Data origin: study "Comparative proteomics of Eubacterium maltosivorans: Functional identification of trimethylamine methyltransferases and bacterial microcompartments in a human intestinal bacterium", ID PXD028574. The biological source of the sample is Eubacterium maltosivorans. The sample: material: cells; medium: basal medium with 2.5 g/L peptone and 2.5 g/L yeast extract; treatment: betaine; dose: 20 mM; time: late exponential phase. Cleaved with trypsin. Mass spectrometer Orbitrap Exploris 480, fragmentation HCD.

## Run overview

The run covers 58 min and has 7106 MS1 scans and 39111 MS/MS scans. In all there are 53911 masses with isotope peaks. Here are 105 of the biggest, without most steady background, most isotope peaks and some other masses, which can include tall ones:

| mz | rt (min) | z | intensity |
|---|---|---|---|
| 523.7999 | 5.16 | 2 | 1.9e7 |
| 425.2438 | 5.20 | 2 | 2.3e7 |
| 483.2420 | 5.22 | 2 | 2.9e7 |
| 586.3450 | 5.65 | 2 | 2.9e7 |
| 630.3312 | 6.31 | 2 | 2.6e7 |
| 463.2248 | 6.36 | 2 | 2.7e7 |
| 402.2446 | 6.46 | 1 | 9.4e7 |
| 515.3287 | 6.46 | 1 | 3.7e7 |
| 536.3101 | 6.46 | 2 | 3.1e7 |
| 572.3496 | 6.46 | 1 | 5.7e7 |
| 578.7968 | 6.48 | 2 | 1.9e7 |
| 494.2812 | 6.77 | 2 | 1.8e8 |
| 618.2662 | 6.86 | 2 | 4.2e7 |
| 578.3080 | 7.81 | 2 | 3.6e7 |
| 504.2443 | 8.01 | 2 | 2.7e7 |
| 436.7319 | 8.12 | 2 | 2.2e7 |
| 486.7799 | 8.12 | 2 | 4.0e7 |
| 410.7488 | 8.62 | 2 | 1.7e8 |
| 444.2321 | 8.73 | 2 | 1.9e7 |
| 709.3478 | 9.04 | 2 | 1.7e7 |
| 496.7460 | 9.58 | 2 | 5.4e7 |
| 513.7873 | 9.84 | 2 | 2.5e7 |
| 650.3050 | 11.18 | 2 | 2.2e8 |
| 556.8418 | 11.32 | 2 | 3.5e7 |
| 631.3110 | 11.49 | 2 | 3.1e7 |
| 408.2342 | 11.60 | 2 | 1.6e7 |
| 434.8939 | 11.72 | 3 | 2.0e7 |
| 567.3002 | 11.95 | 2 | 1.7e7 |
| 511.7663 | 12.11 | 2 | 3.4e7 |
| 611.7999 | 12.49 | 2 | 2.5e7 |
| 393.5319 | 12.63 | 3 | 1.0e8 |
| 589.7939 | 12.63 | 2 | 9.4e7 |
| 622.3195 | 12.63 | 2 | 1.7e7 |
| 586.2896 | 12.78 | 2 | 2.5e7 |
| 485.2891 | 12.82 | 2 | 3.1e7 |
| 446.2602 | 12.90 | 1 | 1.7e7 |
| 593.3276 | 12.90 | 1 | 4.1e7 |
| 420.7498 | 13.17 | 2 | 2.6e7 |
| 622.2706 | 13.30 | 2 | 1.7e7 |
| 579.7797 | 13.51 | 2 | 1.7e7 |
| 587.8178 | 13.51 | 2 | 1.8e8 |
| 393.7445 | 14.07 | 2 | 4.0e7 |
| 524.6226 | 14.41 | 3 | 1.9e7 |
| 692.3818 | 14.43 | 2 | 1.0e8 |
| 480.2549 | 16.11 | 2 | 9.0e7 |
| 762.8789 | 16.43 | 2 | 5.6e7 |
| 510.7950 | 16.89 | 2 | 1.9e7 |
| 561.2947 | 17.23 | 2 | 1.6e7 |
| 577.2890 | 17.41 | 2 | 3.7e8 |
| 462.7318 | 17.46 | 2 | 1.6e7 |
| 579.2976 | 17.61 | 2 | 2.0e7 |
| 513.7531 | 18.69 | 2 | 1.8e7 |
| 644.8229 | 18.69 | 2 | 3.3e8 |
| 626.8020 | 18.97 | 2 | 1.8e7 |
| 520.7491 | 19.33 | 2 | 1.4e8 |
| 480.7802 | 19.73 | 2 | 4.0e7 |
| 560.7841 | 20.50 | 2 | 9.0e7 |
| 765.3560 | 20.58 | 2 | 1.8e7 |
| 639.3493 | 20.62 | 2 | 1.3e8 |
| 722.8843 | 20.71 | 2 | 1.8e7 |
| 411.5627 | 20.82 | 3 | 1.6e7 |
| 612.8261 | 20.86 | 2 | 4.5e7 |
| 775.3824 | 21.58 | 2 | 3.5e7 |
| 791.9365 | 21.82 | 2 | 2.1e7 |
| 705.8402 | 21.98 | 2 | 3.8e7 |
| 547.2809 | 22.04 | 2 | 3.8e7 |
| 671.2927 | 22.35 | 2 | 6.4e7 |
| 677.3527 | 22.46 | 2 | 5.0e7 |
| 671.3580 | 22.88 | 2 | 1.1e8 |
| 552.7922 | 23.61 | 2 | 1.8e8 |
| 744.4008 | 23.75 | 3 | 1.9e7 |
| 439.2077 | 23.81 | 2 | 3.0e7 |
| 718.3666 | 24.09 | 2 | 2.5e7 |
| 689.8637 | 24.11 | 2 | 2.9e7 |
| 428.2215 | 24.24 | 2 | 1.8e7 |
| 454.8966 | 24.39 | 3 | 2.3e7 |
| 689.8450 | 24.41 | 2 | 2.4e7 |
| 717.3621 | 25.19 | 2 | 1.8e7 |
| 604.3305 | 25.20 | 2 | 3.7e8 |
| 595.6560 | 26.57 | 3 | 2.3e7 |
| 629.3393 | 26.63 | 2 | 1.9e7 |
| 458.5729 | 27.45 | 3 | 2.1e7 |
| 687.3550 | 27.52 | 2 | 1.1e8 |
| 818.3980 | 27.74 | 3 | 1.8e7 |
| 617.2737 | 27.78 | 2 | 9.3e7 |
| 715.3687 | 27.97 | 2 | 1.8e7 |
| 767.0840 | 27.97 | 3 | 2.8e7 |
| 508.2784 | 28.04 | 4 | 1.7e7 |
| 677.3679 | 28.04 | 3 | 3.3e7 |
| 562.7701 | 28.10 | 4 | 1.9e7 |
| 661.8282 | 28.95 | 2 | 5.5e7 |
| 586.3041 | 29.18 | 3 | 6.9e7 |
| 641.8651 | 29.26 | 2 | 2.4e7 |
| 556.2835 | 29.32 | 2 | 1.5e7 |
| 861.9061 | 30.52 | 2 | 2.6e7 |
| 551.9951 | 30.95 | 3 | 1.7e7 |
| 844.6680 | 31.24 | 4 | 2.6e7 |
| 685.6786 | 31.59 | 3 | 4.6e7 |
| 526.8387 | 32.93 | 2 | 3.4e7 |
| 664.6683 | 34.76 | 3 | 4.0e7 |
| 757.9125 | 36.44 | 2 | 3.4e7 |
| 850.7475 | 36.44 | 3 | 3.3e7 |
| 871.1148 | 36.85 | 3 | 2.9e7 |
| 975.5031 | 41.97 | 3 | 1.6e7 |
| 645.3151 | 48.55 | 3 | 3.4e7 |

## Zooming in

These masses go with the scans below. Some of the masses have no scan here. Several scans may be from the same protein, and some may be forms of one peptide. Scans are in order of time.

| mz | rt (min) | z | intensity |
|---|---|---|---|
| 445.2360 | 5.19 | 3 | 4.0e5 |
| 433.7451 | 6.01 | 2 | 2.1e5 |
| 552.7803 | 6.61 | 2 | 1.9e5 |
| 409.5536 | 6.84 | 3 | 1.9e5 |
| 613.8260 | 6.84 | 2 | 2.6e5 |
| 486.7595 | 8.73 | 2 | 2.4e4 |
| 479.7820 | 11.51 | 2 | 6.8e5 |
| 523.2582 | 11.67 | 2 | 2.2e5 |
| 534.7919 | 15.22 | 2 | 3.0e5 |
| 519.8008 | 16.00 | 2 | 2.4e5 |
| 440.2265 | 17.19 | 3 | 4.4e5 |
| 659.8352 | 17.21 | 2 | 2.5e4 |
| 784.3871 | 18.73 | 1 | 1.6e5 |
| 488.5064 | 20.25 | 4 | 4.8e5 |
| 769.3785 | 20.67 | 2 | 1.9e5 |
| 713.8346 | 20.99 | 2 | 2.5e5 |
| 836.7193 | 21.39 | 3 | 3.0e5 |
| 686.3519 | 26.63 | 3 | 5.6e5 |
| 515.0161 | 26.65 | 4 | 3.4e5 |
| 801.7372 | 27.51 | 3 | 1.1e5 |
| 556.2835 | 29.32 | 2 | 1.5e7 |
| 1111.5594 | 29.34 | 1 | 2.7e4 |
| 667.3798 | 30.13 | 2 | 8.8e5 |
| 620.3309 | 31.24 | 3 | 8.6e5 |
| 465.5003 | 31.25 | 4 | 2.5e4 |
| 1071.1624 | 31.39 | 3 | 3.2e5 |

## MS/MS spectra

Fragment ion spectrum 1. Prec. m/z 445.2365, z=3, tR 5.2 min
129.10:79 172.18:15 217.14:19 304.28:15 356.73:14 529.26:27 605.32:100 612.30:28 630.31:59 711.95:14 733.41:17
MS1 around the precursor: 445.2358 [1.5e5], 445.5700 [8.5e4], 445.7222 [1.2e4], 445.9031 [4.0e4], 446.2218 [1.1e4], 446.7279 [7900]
Fragment annotation:
- y4++, 217.14
- y6, 605.32
- b5, 529.26
- b6, 630.31
- y1-H2O, 129.10
- b6-H2O, 612.30
Match: DGDKITVGDGKTK
P(correct): 0.90
From: Trimethylamine methyltransferase (CPZ25_006305, A0A4P9C6L3)

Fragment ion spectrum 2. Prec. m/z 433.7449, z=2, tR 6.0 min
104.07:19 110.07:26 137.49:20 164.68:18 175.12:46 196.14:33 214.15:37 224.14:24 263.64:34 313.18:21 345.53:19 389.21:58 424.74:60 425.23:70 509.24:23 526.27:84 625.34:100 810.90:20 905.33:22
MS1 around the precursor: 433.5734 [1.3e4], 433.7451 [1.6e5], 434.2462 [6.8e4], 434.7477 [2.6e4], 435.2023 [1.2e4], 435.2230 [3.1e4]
Fragment annotation:
- y1, 175.12
- y3, 389.21
- y4, 526.27
- y4++, 263.64
- y5, 625.34
- y5++, 313.18
- y4-NH3, 509.24
- b2-H2O, 224.14
- a2, 214.15
- p-H2O++, 424.74
- p-NH3++, 425.23
- immonium H, 110.07
Match: QIVHVDR
P(correct): 0.98
From: Putative selenate reductase subunit YgfK (ygfK, A0A2A5TG48)

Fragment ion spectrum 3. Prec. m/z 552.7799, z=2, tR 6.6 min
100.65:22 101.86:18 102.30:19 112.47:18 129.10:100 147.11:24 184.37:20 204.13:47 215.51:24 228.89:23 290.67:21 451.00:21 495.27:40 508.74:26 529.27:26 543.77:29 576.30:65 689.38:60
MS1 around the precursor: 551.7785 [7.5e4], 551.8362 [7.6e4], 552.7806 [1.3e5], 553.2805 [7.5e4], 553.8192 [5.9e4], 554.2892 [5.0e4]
Fragment annotation:
- y1, 147.11
- y2, 204.13
- y6, 576.30
- y7, 689.38
- y10++, 495.27
- b5, 529.27
- y1-H2O, 129.10
- p-H2O++, 543.77
Match: DGDKITVGDGK
P(correct): 0.95
From: Trimethylamine methyltransferase (CPZ25_006305, A0A4P9C6L3)

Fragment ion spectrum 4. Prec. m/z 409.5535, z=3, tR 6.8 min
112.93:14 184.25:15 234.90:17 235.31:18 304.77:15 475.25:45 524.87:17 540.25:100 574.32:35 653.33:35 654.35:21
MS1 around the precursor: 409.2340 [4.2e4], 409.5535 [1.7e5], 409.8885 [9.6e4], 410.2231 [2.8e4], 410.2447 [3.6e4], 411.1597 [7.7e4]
Fragment annotation:
- y4, 475.25
- y5, 574.32
- b5, 540.25
- b6, 653.33
Match: GRPDNIVEAQK
P(correct): 0.90
From: Precorrin-3B C(17)-methyltransferase (cobJ, A0A4V1GMD6)

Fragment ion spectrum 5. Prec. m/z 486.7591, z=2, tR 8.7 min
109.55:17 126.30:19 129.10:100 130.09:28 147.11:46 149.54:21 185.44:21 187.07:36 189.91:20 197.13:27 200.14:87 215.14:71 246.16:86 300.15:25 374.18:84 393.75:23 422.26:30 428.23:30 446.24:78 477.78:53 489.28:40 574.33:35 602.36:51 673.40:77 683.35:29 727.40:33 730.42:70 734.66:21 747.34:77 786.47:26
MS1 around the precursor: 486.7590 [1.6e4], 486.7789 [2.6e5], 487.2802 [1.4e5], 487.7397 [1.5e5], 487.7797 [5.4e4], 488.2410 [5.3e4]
Fragment annotation: none made
Match: unassigned

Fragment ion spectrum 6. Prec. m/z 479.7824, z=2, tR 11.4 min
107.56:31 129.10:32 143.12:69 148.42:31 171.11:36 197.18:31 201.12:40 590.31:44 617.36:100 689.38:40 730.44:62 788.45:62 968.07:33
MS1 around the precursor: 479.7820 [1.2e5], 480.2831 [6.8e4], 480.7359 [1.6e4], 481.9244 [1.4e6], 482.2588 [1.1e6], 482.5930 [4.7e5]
Fragment annotation:
- y5, 590.31
- y6, 689.38
- y7, 788.45
- b2, 171.11
- y1-H2O, 129.10
- a2, 143.12
Match: GIVVQSVEK
P(correct): 0.90
From: 23S rRNA (Guanosine(2251)-2'-O)-methyltransferase RlmB (CPZ25_010555, A0A4P9C8D2)

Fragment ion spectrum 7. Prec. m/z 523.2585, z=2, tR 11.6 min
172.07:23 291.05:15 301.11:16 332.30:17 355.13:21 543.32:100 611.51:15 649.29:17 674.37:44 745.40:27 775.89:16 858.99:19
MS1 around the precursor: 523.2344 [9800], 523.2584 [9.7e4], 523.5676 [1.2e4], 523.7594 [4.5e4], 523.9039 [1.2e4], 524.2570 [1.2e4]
Fragment annotation:
- y5, 543.32
- y6, 674.37
- y7, 745.40
- b2, 172.07
- b3, 301.11
- b4-NH3, 355.13
Match: GNEAMPASIR
P(correct): 0.90
From: Histidinol-phosphate aminotransferase (hisC, A0A4P9C8Y7)

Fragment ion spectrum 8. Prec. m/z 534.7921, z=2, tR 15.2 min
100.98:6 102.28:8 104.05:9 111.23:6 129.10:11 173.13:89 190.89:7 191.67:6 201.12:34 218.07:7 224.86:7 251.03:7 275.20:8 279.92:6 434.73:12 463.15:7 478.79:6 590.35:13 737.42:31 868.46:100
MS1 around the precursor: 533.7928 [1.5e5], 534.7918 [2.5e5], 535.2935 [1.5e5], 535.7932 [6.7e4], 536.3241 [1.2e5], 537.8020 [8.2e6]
Fragment annotation:
- y2, 275.20
- y5, 590.35
- y6, 737.42
- y7, 868.46
- y7++, 434.73
- b2, 201.12
- y1-H2O, 129.10
- a2, 173.13
- immonium M, 104.05
Match: TVMFDSIKK
P(correct): 0.99
From: Trimethylamine methyltransferase (CPZ25_006305, A0A4P9C6L3)

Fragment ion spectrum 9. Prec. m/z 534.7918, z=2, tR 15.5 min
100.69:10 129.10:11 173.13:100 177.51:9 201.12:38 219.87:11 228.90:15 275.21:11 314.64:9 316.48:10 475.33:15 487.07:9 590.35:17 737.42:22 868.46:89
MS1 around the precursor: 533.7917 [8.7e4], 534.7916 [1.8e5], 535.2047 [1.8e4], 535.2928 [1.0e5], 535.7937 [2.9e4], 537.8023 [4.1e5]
Same precursor as scan 8 and at about the same time. The peaks in common include scan 8's b2, y2, y5, y6 and y7.
Fragment annotation:
- y2, 275.21
- y4, 475.33
- y5, 590.35
- y6, 737.42
- y7, 868.46
- b2, 201.12
- y1-H2O, 129.10
- a2, 173.13
Match: TVMFDSIKK
P(correct): 0.99
From: Trimethylamine methyltransferase (CPZ25_006305, A0A4P9C6L3)

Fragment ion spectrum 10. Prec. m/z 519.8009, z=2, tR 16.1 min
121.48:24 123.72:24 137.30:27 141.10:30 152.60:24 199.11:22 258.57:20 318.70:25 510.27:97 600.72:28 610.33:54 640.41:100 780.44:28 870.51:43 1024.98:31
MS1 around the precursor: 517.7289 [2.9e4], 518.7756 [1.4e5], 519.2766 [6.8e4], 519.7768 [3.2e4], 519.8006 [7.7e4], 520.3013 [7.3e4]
Fragment annotation:
- y6, 640.41
- y8, 870.51
- a2, 141.10
Match: APETPVGIVR
P(correct): 0.60
From: Precorrin-3B C(17)-methyltransferase (cobJ, A0A4V1GMD6), if the peptide is right

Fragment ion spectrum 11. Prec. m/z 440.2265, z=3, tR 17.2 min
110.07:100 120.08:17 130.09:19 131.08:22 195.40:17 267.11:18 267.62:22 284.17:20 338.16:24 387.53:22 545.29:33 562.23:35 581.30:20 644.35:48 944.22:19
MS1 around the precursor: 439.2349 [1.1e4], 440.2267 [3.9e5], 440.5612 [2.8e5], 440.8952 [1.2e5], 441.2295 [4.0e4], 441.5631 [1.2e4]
Fragment annotation:
- y2, 284.17
- y4, 545.29
- y5, 644.35
- y9+++, 387.53
- b5, 562.23
- b6++, 338.16
- y1-NH3, 130.09
- a2, 131.08
- internal HE, 267.11
- immonium H, 110.07
- immonium F, 120.08
Match: ASHEHLVNFHK
P(correct): 0.90
From: Trimethylamine methyltransferase (CPZ25_006305, A0A4P9C6L3)

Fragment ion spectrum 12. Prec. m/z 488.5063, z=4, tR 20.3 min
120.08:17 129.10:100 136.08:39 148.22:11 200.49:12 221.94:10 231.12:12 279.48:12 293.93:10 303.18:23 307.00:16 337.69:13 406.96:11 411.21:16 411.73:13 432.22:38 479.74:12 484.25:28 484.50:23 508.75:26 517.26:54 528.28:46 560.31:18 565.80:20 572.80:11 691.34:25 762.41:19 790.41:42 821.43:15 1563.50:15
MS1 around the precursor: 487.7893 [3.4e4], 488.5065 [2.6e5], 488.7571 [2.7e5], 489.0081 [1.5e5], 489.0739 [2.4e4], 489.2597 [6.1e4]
Fragment annotation:
- y2, 303.18
- y3, 432.22
- y4, 560.31
- y5++, 337.69
- y6, 821.43
- y6++, 411.21
- y8++, 517.26
- b4, 528.28
- b5, 691.34
- b6, 790.41
- b9++, 565.80
- y8-NH3++, 508.75
- y9-NH3++, 572.80
- a6, 762.41
- p-NH3++++, 484.25
- immonium F, 120.08
- immonium Y, 136.08
- p-NH3++++ 13C, 484.50
Match: RLEEYVKPDFNKEQR
P(correct): 0.99
From: Trimethylamine methyltransferase (CPZ25_006305, A0A4P9C6L3)

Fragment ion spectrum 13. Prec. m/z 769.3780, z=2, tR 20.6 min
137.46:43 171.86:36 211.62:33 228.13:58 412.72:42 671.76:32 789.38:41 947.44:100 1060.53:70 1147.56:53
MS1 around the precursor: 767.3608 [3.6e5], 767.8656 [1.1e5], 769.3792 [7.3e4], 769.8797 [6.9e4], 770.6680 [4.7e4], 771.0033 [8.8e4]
Fragment annotation:
- y6, 789.38
- y8, 947.44
- y9, 1060.53
- y10, 1147.56
- b2, 228.13
Match: LNYSIGTDQEIER
P(correct): 0.90
From: Trimethylamine methyltransferase (CPZ25_006305, A0A4P9C6L3)

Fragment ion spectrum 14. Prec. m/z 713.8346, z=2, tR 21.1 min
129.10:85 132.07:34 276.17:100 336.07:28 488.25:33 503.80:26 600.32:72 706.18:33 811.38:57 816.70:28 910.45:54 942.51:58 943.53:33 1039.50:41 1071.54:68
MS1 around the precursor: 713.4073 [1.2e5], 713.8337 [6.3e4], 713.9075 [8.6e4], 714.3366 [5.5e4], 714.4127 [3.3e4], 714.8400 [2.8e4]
Fragment annotation:
- y7, 811.38
- y8, 910.45
- y9, 1039.50
Match: ATNTEVVSCEFAR
P(correct): 0.90
From: Propanediol utilization microcompartment protein PduB (CPZ25_010725, A0A4P9C8C6)

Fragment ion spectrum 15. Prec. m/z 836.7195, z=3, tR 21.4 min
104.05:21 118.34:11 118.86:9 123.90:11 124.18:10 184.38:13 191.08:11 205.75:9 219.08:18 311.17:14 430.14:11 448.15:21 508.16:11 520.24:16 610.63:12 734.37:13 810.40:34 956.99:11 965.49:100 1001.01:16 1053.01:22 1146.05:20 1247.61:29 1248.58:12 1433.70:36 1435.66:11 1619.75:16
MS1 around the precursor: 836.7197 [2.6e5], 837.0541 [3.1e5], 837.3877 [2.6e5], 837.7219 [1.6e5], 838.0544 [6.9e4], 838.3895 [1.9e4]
Fragment annotation:
- y6, 520.24
- y8, 734.37
- y13, 1247.61
- y15, 1433.70
- y17++, 810.40
- y20++, 965.49
- y21++, 1001.01
- b2, 219.08
- b5, 508.16
- a2, 191.08
- internal PNV, 311.17
- immonium M, 104.05
Match: MSGECAPNVSVSVSTSHTTISGGGSR
P(correct): 0.90
From: Keratin, type II cytoskeletal 1 (KRT1, P04264, Homo sapiens) (or a close relative), a common contaminant

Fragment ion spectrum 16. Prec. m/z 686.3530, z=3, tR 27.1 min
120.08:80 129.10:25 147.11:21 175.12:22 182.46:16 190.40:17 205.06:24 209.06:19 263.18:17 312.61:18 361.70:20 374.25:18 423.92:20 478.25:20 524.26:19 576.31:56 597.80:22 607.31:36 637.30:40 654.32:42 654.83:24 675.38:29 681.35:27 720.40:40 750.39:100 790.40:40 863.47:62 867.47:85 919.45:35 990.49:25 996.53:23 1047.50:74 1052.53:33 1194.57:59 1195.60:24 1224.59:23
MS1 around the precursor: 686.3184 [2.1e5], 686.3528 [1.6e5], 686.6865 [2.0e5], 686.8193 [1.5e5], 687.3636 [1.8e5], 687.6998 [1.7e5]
Fragment annotation:
- y1, 175.12
- y3, 374.25
- y5, 576.31
- y6, 675.38
- y7, 790.40
- y8, 919.45
- y9, 990.49
- y10, 1047.50
- y10++, 524.26
- y11, 1194.57
- y11++, 597.80
- b8, 637.30
- b9, 750.39
- b10, 863.47
- immonium F, 120.08
Match: GGAGHGSLIIFGAEDVSDAKR
P(correct): 0.99
From: Propanediol utilization microcompartment protein PduB (CPZ25_010725, A0A4P9C8C6)

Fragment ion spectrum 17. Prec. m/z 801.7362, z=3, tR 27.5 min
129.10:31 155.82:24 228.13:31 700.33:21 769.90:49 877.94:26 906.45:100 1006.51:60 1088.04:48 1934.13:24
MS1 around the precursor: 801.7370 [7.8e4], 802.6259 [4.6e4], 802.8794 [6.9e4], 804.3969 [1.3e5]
Fragment annotation:
- y12++, 769.90
- y14++, 877.94
- y15++, 906.45
- y17++, 1006.51
- y18++, 1088.04
- b2, 228.13
Match: LNYSIGTDQEIERIHEESLR via the M+1 peak
P(correct): 0.90
From: Trimethylamine methyltransferase (CPZ25_006305, A0A4P9C6L3)

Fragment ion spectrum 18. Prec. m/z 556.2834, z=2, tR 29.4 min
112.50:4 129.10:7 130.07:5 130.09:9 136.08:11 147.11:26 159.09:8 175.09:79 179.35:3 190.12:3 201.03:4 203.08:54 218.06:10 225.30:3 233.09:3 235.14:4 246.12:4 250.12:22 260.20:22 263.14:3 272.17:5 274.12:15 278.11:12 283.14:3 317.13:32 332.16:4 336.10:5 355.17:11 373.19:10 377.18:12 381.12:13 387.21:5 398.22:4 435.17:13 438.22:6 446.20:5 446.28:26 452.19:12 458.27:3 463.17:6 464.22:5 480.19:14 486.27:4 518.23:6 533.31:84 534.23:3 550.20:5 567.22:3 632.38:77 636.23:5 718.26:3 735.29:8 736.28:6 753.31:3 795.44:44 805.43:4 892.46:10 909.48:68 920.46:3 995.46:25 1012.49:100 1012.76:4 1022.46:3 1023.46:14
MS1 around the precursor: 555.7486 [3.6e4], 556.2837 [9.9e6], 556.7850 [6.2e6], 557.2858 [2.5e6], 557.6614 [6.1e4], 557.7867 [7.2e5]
Fragment annotation:
- y1, 147.11
- y2, 260.20
- y3, 446.28
- y4, 533.31
- y5, 632.38
- y6, 795.44
- y6++, 398.22
- y7, 909.48
- y8, 1012.49
- b2, 203.08
- b3, 317.13
- b4, 480.19
- y1-H2O, 129.10
- y1-NH3, 130.09
- y7-NH3, 892.46
- y8-NH3, 995.46
- b4-NH3, 463.17
- a2, 175.09
- a4, 452.19
- internal CN, 218.06
- internal YV-CO, 235.14
- internal SW-CO, 246.12
- internal NY-CO, 250.12
- internal YV, 263.14
- internal SW, 274.12
- internal NY, 278.11
- internal VSW-H2O, 355.17
- internal VSW, 373.19
- internal NYV, 377.18
- internal CNY, 381.12
- internal NYVS, 464.22
- internal VSWI, 486.27
- immonium Y, 136.08
- immonium W, 159.09
Match: VCNYVSWIK
P(correct): 0.99
From: Serine protease 1 (PRSS1, P00760, Bos taurus), a common contaminant

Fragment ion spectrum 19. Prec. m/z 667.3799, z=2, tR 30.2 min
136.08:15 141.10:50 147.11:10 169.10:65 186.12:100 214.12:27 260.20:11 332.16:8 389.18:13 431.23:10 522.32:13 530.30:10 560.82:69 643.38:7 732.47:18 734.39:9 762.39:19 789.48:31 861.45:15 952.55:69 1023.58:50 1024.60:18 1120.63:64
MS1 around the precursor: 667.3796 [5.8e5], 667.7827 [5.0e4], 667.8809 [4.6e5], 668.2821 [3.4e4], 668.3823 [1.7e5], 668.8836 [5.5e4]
Fragment annotation:
- y1, 147.11
- y2, 260.20
- y4, 522.32
- y6, 732.47
- y7, 789.48
- y8, 952.55
- y9, 1023.58
- y10, 1120.63
- y10++, 560.82
- b2, 214.12
- a2, 186.12
- internal PA-CO, 141.10
- internal PA, 169.10
- internal PAY, 332.16
- internal PAYG, 389.18
- internal VPAY, 431.23
- immonium Y, 136.08
Match: NVPAYGPIYVLK
P(correct): 0.99
From: Trimethylamine methyltransferase (CPZ25_006305, A0A4P9C6L3)

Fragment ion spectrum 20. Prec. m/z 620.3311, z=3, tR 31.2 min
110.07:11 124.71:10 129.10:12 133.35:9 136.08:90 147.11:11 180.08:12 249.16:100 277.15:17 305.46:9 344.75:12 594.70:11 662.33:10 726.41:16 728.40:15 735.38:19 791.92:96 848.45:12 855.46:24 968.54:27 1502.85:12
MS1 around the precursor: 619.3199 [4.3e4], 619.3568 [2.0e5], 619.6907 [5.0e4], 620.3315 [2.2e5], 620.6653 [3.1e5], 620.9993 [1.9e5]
Fragment annotation:
- y1, 147.11
- y6, 726.41
- y7, 855.46
- y8, 968.54
- y12++, 735.38
- y13++, 791.92
- b2, 277.15
- y1-H2O, 129.10
- a2, 249.16
- immonium H, 110.07
- immonium Y, 136.08
Match: YILDEEKIESLEHLK
P(correct): 0.99
From: Trimethylamine methyltransferase (CPZ25_006305, A0A4P9C6L3)

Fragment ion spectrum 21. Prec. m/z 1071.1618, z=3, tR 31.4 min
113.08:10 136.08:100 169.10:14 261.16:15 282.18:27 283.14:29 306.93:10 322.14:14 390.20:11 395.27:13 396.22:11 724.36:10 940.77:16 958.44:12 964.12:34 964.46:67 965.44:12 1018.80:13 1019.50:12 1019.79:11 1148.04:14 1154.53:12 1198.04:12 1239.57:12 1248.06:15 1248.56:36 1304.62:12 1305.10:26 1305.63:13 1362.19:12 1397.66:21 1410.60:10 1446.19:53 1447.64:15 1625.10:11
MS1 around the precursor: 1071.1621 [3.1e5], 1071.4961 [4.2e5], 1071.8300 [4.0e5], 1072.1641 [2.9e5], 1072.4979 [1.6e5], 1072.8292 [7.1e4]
Fragment annotation:
- y3, 261.16
- y4, 390.20
- b2, 169.10
- b3, 282.18
- b4, 395.27
- b13-H2O, 1305.63
- internal PGQ, 283.14
- internal SAY, 322.14
- immonium Y, 136.08
Match: APILSDSSCKSAYPGQITSNM[+15.9949]FCAGYLEGGK
P(correct): 0.60
From: Serine protease 1 (PRSS1, P00760, Bos taurus), a common contaminant, if the peptide is right

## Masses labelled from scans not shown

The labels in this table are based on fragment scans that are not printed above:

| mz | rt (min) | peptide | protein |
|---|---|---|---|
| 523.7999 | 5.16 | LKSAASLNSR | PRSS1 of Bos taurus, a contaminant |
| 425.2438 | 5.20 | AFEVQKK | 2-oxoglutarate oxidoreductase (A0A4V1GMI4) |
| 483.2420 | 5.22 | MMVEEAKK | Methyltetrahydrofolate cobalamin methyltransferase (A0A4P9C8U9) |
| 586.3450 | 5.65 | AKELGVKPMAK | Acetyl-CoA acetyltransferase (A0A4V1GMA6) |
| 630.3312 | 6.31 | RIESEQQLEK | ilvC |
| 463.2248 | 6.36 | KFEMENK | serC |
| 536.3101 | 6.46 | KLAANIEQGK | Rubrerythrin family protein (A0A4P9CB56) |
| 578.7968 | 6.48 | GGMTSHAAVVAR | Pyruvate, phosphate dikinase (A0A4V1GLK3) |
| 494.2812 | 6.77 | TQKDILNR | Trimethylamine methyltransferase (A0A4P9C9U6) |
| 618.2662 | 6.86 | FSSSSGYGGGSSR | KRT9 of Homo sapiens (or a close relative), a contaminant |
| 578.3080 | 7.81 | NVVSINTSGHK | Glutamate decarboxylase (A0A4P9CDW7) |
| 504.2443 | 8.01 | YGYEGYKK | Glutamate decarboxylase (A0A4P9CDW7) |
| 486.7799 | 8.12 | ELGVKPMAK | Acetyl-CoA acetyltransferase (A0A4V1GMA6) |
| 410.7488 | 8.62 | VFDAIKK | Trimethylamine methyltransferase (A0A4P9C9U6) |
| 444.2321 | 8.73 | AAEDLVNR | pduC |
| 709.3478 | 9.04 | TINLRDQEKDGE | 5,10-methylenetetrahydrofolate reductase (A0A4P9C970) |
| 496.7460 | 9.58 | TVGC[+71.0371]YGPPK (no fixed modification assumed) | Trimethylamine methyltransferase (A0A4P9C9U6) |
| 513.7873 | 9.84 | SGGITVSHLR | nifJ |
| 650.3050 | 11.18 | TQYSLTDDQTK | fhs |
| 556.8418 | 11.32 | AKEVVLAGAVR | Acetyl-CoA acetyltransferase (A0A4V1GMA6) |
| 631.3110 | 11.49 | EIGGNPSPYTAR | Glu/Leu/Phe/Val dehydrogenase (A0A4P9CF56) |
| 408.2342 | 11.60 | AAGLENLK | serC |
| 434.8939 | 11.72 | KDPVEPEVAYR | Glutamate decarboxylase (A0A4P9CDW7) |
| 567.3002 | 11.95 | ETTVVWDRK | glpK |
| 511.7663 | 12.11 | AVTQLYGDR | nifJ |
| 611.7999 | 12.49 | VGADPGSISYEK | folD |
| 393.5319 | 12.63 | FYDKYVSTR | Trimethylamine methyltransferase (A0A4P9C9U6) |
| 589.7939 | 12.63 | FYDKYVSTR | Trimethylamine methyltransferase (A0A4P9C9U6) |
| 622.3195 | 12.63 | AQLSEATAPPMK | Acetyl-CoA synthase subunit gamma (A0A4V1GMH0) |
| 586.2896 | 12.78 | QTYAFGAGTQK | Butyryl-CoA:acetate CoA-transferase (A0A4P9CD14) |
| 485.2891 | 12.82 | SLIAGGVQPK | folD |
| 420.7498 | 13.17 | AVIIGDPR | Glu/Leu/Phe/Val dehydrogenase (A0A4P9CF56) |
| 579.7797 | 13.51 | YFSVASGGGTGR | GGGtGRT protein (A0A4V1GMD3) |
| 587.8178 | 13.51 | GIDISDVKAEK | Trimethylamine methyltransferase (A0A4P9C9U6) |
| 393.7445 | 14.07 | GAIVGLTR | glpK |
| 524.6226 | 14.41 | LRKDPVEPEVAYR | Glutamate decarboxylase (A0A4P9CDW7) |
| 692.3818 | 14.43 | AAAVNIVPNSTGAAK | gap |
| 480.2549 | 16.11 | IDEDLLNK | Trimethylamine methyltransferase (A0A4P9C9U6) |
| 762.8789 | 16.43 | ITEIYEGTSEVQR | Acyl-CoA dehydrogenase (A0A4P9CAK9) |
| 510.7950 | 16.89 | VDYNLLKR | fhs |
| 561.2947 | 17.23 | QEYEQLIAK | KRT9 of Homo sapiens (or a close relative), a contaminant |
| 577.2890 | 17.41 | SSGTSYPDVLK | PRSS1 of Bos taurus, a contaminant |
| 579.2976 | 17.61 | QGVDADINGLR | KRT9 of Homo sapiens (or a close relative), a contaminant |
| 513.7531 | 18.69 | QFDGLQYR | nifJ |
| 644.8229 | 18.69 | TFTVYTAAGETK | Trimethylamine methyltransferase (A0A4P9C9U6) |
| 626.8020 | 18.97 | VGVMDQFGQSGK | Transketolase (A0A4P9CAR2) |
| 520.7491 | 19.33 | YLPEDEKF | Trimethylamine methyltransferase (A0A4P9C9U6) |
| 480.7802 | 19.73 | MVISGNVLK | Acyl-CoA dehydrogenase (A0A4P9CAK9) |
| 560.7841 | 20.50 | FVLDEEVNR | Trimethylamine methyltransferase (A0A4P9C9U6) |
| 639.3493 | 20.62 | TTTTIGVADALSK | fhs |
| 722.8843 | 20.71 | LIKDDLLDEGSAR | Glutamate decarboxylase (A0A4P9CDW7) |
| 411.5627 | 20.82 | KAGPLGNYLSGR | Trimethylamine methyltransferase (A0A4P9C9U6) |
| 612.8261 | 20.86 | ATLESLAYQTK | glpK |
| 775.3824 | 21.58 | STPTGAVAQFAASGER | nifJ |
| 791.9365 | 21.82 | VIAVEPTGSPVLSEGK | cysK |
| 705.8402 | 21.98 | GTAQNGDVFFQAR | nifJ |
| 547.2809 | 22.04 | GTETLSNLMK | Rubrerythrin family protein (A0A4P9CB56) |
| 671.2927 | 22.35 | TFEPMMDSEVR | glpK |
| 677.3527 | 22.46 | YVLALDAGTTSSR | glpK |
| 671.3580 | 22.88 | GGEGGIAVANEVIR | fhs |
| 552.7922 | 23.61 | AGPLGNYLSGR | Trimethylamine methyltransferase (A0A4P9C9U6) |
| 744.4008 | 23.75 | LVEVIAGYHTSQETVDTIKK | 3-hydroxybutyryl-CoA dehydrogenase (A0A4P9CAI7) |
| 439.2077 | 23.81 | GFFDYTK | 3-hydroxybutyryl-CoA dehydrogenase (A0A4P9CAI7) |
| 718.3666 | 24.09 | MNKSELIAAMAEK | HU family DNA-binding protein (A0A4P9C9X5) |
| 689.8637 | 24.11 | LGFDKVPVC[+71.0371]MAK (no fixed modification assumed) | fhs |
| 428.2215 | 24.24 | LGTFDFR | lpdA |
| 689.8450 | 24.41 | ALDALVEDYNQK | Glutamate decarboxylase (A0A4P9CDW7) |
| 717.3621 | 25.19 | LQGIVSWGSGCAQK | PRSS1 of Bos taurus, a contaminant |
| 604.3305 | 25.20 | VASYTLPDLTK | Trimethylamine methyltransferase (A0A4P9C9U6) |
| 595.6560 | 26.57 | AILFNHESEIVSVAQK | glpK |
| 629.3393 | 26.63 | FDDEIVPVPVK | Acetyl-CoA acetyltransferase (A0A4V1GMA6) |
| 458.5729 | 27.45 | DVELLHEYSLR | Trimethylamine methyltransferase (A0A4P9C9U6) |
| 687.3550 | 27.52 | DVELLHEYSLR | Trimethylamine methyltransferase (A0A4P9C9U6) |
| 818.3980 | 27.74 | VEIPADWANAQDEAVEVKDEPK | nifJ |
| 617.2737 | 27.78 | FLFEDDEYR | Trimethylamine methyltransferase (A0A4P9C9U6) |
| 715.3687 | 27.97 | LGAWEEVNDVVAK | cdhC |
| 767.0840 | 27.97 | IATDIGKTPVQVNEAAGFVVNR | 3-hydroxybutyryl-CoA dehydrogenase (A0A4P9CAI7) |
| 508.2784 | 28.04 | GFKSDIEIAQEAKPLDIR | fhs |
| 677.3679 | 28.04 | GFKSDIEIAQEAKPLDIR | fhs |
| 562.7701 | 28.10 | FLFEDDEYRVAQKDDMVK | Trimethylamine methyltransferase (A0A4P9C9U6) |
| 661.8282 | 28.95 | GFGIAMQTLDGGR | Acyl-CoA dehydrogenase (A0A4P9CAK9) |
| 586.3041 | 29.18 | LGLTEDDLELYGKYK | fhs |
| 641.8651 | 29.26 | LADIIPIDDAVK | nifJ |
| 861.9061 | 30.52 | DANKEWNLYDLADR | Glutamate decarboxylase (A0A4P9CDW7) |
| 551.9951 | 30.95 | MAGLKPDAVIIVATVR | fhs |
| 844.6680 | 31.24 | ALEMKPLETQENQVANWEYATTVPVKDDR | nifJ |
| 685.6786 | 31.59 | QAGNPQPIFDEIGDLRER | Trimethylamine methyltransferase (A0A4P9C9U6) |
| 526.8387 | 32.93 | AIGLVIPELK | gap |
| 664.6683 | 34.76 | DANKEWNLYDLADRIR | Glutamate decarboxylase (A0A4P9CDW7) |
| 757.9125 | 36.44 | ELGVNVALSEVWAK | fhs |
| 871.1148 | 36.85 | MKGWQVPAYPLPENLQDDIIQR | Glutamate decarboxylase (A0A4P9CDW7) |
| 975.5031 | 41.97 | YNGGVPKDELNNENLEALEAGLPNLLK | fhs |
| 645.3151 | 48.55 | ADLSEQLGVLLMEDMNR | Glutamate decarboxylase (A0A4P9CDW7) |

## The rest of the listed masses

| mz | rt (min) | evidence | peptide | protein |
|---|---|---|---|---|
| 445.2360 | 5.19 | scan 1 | DGDKITVGDGKTK | Trimethylamine methyltransferase (A0A4P9C6L3) |
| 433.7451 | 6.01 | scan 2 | QIVHVDR | ygfK |
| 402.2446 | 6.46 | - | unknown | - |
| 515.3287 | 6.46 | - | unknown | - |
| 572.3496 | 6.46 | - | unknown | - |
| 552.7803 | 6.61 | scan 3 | DGDKITVGDGK | Trimethylamine methyltransferase (A0A4P9C6L3) |
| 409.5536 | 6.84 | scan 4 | GRPDNIVEAQK | cobJ |
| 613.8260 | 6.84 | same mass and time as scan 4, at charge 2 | GRPDNIVEAQK | cobJ |
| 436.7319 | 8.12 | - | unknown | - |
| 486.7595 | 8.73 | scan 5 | unknown | - |
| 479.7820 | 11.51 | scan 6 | GIVVQSVEK | 23S rRNA (Guanosine(2251)-2'-O)-methyltransferase RlmB (A0A4P9C8D2) |
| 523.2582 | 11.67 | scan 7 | GNEAMPASIR | hisC |
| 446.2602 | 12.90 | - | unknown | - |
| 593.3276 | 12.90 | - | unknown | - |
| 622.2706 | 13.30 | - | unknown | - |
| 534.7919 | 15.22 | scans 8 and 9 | TVMFDSIKK | Trimethylamine methyltransferase (A0A4P9C6L3) |
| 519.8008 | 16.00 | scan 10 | APETPVGIVR (uncertain) | cobJ, if the peptide is right |
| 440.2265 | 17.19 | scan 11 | ASHEHLVNFHK | Trimethylamine methyltransferase (A0A4P9C6L3) |
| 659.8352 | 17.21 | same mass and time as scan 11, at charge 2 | ASHEHLVNFHK | Trimethylamine methyltransferase (A0A4P9C6L3) |
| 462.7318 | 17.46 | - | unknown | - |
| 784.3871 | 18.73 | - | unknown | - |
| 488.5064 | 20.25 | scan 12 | RLEEYVKPDFNKEQR | Trimethylamine methyltransferase (A0A4P9C6L3) |
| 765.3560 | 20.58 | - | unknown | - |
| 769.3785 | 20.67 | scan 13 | LNYSIGTDQEIER | Trimethylamine methyltransferase (A0A4P9C6L3) |
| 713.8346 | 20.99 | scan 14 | ATNTEVVSCEFAR | Propanediol utilization microcompartment protein PduB (A0A4P9C8C6) |
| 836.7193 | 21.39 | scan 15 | MSGECAPNVSVSVSTSHTTISGGGSR | KRT1 of Homo sapiens (or a close relative), a contaminant |
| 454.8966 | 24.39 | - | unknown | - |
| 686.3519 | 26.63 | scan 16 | GGAGHGSLIIFGAEDVSDAKR | Propanediol utilization microcompartment protein PduB (A0A4P9C8C6) |
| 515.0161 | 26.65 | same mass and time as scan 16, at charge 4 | GGAGHGSLIIFGAEDVSDAKR | Propanediol utilization microcompartment protein PduB (A0A4P9C8C6) |
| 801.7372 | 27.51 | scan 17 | LNYSIGTDQEIERIHEESLR via the M+1 peak | Trimethylamine methyltransferase (A0A4P9C6L3) |
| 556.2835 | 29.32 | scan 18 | VCNYVSWIK | PRSS1 of Bos taurus, a contaminant |
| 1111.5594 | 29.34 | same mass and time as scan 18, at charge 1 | VCNYVSWIK | PRSS1 of Bos taurus, a contaminant |
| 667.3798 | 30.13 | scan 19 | NVPAYGPIYVLK | Trimethylamine methyltransferase (A0A4P9C6L3) |
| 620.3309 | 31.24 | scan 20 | YILDEEKIESLEHLK | Trimethylamine methyltransferase (A0A4P9C6L3) |
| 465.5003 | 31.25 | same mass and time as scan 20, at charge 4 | YILDEEKIESLEHLK | Trimethylamine methyltransferase (A0A4P9C6L3) |
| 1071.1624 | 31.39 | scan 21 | APILSDSSCKSAYPGQITSNM[+15.9949]FCAGYLEGGK (uncertain) | PRSS1 of Bos taurus, a contaminant, if the peptide is right |
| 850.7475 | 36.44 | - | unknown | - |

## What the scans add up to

- Scans 1, 3, 8, 9, 11, 12, 13, 17, 19 and 20: 9 peptides of Trimethylamine methyltransferase (CPZ25_006305, A0A4P9C6L3). These scans cover residues 3-22, 76-100, 107-117, 359-373, 382-390 and 442-456 of its 468 residues.
- Scans 14 and 16: 2 peptides of Propanediol utilization microcompartment protein PduB (CPZ25_010725, A0A4P9C8C6). These scans cover residues 93-105 and 109-129 of its 261 residues.